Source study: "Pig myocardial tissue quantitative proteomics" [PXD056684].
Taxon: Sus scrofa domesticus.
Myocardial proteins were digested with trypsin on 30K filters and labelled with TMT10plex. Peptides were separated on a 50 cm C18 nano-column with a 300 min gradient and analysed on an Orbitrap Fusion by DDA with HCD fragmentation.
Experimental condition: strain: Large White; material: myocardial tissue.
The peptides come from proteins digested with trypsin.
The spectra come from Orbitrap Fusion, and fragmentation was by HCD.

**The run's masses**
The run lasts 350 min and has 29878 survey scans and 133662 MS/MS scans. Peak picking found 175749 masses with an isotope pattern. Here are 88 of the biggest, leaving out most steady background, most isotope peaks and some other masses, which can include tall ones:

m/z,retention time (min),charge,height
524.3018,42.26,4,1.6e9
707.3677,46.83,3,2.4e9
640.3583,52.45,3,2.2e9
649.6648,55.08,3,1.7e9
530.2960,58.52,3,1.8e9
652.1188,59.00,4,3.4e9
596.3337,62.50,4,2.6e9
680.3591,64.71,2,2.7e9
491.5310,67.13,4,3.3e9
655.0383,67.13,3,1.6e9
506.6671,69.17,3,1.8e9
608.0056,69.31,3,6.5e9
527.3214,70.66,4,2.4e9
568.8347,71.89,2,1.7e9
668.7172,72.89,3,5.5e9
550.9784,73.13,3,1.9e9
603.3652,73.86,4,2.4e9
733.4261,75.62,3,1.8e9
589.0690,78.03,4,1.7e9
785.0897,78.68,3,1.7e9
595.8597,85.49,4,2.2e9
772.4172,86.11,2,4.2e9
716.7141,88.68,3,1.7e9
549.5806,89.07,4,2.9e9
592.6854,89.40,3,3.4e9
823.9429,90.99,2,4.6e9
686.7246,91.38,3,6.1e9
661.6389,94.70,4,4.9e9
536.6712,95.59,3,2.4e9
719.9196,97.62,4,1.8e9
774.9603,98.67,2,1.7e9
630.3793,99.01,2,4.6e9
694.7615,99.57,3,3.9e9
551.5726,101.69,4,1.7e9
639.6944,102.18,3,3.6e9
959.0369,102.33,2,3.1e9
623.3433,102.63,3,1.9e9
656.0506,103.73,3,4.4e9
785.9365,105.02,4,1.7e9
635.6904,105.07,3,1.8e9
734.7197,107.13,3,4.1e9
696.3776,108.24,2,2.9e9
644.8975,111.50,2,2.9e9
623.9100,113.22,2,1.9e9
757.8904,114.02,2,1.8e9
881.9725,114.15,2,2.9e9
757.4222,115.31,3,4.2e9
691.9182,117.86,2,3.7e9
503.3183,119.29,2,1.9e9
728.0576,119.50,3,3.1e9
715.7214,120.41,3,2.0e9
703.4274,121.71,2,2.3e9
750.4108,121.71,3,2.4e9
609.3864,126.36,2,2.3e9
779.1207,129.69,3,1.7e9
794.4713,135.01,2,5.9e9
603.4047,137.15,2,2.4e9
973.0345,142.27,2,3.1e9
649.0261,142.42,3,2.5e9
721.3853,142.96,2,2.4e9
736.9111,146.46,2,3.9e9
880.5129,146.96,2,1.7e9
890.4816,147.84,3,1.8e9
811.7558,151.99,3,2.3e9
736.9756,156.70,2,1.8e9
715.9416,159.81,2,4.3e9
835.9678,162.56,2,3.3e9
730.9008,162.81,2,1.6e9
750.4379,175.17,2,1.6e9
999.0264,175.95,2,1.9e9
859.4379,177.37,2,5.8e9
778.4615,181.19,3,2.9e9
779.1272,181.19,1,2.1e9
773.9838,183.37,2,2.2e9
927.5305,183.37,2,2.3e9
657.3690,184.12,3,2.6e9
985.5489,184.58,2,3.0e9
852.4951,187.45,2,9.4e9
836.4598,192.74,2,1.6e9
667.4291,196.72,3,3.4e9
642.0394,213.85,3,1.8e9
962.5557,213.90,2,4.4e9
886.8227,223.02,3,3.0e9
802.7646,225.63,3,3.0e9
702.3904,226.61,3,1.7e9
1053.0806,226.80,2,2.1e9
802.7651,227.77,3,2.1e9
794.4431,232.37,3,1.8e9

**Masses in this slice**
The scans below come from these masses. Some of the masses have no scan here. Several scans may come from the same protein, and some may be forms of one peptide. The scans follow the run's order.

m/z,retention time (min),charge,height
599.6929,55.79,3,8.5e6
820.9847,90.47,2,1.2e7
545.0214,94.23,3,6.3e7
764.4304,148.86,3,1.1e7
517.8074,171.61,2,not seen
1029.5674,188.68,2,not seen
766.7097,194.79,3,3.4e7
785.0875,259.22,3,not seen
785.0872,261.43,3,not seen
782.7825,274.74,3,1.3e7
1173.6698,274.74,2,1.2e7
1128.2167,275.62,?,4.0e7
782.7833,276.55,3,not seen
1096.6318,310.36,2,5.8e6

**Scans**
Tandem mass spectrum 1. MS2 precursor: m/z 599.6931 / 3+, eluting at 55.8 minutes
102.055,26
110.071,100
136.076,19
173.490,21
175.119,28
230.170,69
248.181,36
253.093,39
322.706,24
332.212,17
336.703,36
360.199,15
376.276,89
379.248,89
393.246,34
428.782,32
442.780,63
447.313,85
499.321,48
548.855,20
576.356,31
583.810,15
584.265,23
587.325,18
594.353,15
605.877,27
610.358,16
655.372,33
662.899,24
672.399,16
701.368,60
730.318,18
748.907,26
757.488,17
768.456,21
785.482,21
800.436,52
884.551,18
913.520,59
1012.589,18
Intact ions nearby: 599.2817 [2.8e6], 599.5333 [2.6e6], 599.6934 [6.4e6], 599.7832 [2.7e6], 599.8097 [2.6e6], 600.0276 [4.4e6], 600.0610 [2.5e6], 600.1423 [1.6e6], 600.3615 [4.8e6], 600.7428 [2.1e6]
Peptide matches: {"[TMT6plex]-RTGQIVLVNNIQGR": 0.99}
Peak annotations:
  230.170 whole tag
  442.780 b6 2+
  701.368 y6
  913.520 y8
  800.436 y7
  499.321 b7 2+
  336.703 b4 2+
  393.246 b5 2+
  655.372 b4-NH3
  175.119 y1
  605.877 b9 2+
  662.899 b10 2+
  768.456 b5-NH3
  785.482 b5
  548.855 b8 2+
  884.551 b6
  587.325 y5
  1012.589 y9
  757.488 a5
  672.399 b4
  360.199 y3

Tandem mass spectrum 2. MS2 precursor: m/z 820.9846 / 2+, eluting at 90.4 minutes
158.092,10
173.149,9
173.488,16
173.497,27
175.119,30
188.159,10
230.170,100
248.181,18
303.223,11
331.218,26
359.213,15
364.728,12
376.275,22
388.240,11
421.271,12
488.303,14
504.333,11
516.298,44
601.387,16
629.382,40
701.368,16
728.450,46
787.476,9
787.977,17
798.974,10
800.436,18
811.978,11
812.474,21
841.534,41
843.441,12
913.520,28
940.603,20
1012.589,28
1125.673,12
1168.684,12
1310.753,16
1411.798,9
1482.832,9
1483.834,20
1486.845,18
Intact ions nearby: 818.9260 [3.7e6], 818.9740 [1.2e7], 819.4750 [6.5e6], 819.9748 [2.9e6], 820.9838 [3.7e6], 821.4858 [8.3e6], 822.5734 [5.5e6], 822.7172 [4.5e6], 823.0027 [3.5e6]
Compared with scan 1, the neutral mass is about 156.10 Da lighter. Recurring here: scan 1's y1, y6, y7, y8 and y9. Shifted by that mass: that scan's b4 to 516.298 (b3 here), b5 to 629.382 (b4 here), b6 to 728.450 (b5 here).
Peptide matches: {"[TMT6plex]-TGQIVLVNNIQGR": 0.99}
Peak annotations:
  230.170 whole tag
  728.450 b5
  516.298 b3
  841.534 b6
  629.382 b4
  175.119 y1
  1012.589 y9
  913.520 y8
  331.218 b1
  812.474 precursor-NH3 2+
  940.603 b7
  800.436 y7
  601.387 a4
  1310.753 y12
  701.368 y6
  488.303 a3
  1125.673 y10
  1168.684 b9
  388.240 b2
  303.223 a1
  811.978 precursor-H2O 2+
  158.092 y1-NH3

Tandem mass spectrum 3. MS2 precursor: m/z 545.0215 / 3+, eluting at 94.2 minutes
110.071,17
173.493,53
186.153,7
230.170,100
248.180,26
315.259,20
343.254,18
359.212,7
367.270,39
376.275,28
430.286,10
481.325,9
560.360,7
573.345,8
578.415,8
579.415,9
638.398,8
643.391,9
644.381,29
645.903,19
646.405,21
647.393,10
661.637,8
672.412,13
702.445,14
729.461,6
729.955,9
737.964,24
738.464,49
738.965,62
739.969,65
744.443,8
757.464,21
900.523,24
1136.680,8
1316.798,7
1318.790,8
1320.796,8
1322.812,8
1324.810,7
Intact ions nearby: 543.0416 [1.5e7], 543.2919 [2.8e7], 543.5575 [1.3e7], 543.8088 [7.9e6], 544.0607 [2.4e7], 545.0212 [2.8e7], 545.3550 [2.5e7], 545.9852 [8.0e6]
Peptide matches: {"[TMT6plex]-ISLELDK[TMT6plex]K[TMT6plex]": 0.99}
Peak annotations:
  230.170 whole tag
  367.270 y2 2+
  376.275 y1
  900.523 b6
  646.405 y7 2+ iso1
  315.259 a1
  645.903 y7 2+
  343.254 b1
  672.412 b4
  430.286 b2
  481.325 y4 2+

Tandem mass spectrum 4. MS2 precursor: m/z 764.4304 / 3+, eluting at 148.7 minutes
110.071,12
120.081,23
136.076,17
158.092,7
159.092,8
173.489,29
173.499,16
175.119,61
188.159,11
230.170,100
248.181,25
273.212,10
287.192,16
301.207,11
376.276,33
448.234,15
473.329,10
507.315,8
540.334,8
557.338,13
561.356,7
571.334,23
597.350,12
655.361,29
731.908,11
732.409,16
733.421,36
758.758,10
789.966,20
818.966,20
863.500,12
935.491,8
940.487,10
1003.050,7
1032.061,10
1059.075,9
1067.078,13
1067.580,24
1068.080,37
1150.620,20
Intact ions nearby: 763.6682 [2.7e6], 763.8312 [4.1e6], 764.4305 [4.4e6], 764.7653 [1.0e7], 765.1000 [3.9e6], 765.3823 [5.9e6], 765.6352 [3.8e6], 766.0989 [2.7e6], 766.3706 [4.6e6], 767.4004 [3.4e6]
Peptide matches: {"[TMT6plex]-GPGVDK[TMT6plex]EPLNLFYVER": 0.99}
Peak annotations:
  230.170 whole tag
  175.119 y1
  733.421 b10 2+
  655.361 b5
  120.081 imm F
  571.334 b7 2+
  789.966 b11 2+
  818.966 y11 2+
  1150.620 y9
  136.076 imm Y
  287.192 b1
  863.500 b12 2+
  940.487 y7
  758.758 precursor-NH3 3+
  540.334 b4
  1003.050 y15 2+
  158.092 y1-NH3

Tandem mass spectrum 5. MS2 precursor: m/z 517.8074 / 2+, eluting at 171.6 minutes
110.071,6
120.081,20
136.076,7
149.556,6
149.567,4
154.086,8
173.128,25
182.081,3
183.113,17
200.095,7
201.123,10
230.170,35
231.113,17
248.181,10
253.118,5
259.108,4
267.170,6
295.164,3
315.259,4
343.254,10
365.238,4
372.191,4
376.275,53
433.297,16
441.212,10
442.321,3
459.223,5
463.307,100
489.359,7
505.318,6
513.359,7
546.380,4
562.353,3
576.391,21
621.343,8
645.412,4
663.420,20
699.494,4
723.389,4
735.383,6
Peptide matches: {"[Acetyl]-MVVSSLK[TMT6plex]": 0.55, "something else": 0.45}
Peak annotations:
  376.275 y1
  230.170 whole tag
  576.391 y3
  663.420 y4
  441.212 b4-H2O
  489.359 y2
  459.223 b4
  645.412 y4-H2O
  372.191 b3

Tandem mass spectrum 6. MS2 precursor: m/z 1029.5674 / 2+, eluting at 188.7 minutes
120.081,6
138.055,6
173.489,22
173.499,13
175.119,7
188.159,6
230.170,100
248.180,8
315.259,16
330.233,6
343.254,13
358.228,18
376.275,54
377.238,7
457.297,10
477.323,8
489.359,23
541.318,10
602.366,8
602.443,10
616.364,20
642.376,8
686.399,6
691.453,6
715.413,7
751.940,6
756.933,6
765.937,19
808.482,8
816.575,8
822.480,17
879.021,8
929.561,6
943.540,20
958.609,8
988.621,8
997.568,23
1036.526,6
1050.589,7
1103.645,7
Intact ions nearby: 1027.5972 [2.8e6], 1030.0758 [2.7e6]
Peptide matches: {"[TMT6plex]-IM[Oxidation]DANYFGPITLTK[TMT6plex]": 0.90}
Peak annotations:
  230.170 whole tag
  376.275 y1
  997.568 precursor-CH4SO 2+
  315.259 a1
  343.254 b1
  541.318 b3-CH4SO
  477.323 y2
  958.609 y7
  691.453 y4
  120.081 imm F
  1036.526 b7-CH4SO

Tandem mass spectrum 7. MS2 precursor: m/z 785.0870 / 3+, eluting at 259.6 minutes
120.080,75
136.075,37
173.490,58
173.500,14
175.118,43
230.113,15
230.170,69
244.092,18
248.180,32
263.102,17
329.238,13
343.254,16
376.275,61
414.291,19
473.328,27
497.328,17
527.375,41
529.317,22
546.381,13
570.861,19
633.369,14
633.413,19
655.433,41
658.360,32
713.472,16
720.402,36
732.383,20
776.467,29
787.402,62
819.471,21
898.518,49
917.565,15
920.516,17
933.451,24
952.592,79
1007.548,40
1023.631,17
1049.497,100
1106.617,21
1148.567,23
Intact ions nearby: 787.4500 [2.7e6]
Peptide matches: {"[TMT6plex]-AEVEEFDVVVSTVSPTFIR": 0.99}
Peak annotations:
  1049.497 b7
  120.080 imm F
  230.170 whole tag
  787.402 b5
  175.118 y1
  1007.548 y9
  720.402 y6
  658.360 b4
  1148.567 b8
  529.317 b3
  819.471 y7
  1106.617 y10
  920.516 y8
  633.369 y5
Likely interfering peptide: [TMT6plex]-LALQQDLTSMAPGLVIQAVR, charge 3, m/z 785.12; its peaks: b2 414.291, b3 527.375, b4 655.433, b6 898.518, y9 952.592, y10 1023.631

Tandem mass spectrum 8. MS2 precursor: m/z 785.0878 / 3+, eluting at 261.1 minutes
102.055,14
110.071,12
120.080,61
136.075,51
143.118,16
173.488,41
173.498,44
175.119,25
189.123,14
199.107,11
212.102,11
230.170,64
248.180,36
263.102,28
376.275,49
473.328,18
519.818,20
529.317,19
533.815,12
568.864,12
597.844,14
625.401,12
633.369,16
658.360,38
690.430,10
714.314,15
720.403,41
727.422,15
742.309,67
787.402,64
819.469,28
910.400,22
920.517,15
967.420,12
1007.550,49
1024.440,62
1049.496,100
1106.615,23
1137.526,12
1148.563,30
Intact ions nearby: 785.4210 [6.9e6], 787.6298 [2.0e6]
The same precursor as scan 7, but 2 min later. The peaks in common include scan 7's b8, y1, y5, y6, y7, y8, y9 and y10.
Peptide matches: {"[TMT6plex]-AEVEEFDVVVSTVSPTFIR": 0.99}
Peak annotations:
  1049.496 b7
  230.170 whole tag
  787.402 b5
  120.080 imm F
  1007.550 y9
  720.403 y6
  658.360 b4
  1148.563 b8
  263.102 int. FD
  819.469 y7
  175.119 y1
  1106.615 y10
  529.317 b3
  633.369 y5
  920.517 y8
  102.055 imm E
  199.107 int. PT

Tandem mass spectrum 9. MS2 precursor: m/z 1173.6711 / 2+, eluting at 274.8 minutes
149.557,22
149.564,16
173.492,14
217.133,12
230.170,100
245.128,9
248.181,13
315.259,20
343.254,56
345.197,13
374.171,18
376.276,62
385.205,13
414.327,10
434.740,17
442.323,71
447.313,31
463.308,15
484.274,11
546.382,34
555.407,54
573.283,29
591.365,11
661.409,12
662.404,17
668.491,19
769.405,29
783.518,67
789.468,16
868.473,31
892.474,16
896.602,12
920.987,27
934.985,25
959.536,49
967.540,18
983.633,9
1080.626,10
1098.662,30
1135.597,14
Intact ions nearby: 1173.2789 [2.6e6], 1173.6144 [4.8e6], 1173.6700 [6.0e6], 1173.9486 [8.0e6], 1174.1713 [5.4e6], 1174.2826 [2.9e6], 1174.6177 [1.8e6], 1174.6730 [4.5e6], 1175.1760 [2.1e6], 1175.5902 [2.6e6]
Peptide matches: {"[TMT6plex]-LVLLDLSDISC[Carbamidomethyl]VQDVAK[TMT6plex]": 0.99}
Peak annotations:
  230.170 whole tag
  442.323 b2
  783.518 b5
  376.276 y1
  343.254 b1
  555.407 b3
  546.382 y3
  447.313 y2
  1098.662 b8
  315.259 a1
  668.491 b4
  789.468 y5
  1135.597 y8
  896.602 b6
  661.409 y4
  414.327 a2
  983.633 b7

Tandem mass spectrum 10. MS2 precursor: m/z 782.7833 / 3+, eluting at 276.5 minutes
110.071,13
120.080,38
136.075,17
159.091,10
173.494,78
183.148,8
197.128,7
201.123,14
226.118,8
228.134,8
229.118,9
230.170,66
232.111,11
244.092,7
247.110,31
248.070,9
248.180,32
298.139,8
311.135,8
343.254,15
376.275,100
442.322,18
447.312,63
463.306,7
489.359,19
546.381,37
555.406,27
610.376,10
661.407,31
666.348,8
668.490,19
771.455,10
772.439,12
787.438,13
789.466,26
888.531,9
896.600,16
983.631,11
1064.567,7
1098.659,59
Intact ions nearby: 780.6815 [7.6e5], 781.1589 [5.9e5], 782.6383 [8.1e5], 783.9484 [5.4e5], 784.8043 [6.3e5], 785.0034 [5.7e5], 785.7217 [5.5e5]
The same neutral mass as scan 9, at another charge, but 2 min later. Shared peaks include that scan's b6, b7, b8, y1, y2, y3, y4 and y5.
Peptide matches: {"[TMT6plex]-LVLLDLSDISC[Carbamidomethyl]VQDVAK[TMT6plex]": 0.99}
Peak annotations:
  376.275 y1
  230.170 whole tag
  447.312 y2
  1098.659 b8
  546.381 y3
  661.407 y4
  555.406 b3
  789.466 y5
  668.490 b4
  442.322 b2
  896.600 b6
  343.254 b1
  201.123 int. LS
  772.439 y5-NH3
  983.631 b7
  771.455 y5-H2O
  229.118 int. LD
  888.531 y6
  248.070 int. SC[Carbamidomethyl]
  228.134 int. VQ
  244.092 int. QD

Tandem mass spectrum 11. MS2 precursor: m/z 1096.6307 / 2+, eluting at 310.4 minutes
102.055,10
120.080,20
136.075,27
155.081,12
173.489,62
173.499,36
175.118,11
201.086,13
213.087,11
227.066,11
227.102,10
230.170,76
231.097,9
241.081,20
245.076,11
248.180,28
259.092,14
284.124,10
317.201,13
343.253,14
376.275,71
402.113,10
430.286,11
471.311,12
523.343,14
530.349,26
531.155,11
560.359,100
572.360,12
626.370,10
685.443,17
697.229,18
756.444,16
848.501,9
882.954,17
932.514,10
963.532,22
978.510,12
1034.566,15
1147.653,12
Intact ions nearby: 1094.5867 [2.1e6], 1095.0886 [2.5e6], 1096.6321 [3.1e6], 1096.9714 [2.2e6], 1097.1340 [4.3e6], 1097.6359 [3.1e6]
Peptide matches: {"[TMT6plex]-LQTLYDALISVADPSK[TMT6plex]": 0.99}
Peak annotations:
  560.359 y3
  230.170 whole tag
  376.275 y1
  136.075 imm Y
  963.532 b6
  685.443 b4
  1034.566 b7
  343.253 b1
  471.311 b2
  1147.653 b8
  572.360 b3
  284.124 int. ADP
  932.514 y7
  848.501 b5

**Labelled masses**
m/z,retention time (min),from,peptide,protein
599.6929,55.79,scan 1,[TMT6plex]-RTGQIVLVNNIQGR,DHRS7C
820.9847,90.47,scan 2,[TMT6plex]-TGQIVLVNNIQGR,DHRS7C
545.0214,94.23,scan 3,[TMT6plex]-ISLELDK[TMT6plex]K[TMT6plex],DHRS7C
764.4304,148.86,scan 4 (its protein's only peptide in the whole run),[TMT6plex]-GPGVDK[TMT6plex]EPLNLFYVER,DSC2 (rests on one peptide)
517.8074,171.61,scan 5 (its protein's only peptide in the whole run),[Acetyl]-MVVSSLK[TMT6plex] (uncertain),"AP1G2, if the peptide is right (rests on one peptide)"
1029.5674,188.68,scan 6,[TMT6plex]-IM[Oxidation]DANYFGPITLTK[TMT6plex],DHRS7C
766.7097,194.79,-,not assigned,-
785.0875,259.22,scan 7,[TMT6plex]-AEVEEFDVVVSTVSPTFIR,DHRS7C
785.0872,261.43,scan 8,[TMT6plex]-AEVEEFDVVVSTVSPTFIR,DHRS7C
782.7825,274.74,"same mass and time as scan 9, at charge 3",[TMT6plex]-LVLLDLSDISC[Carbamidomethyl]VQDVAK[TMT6plex],DHRS7C
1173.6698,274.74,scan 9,[TMT6plex]-LVLLDLSDISC[Carbamidomethyl]VQDVAK[TMT6plex],DHRS7C
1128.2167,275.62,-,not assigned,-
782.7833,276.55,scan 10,[TMT6plex]-LVLLDLSDISC[Carbamidomethyl]VQDVAK[TMT6plex],DHRS7C
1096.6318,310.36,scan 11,[TMT6plex]-LQTLYDALISVADPSK[TMT6plex],DHRS7C

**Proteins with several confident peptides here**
- Scans 1, 2, 3, 6, 7, 8, 9, 10 and 11: 7 peptides of Dehydrogenase/reductase SDR family member 7C (DHRS7C, A0A8W4FF55). These scans cover residues 84-99, 105-121, 148-169, 179-192 and 217-235 of its 321 residues.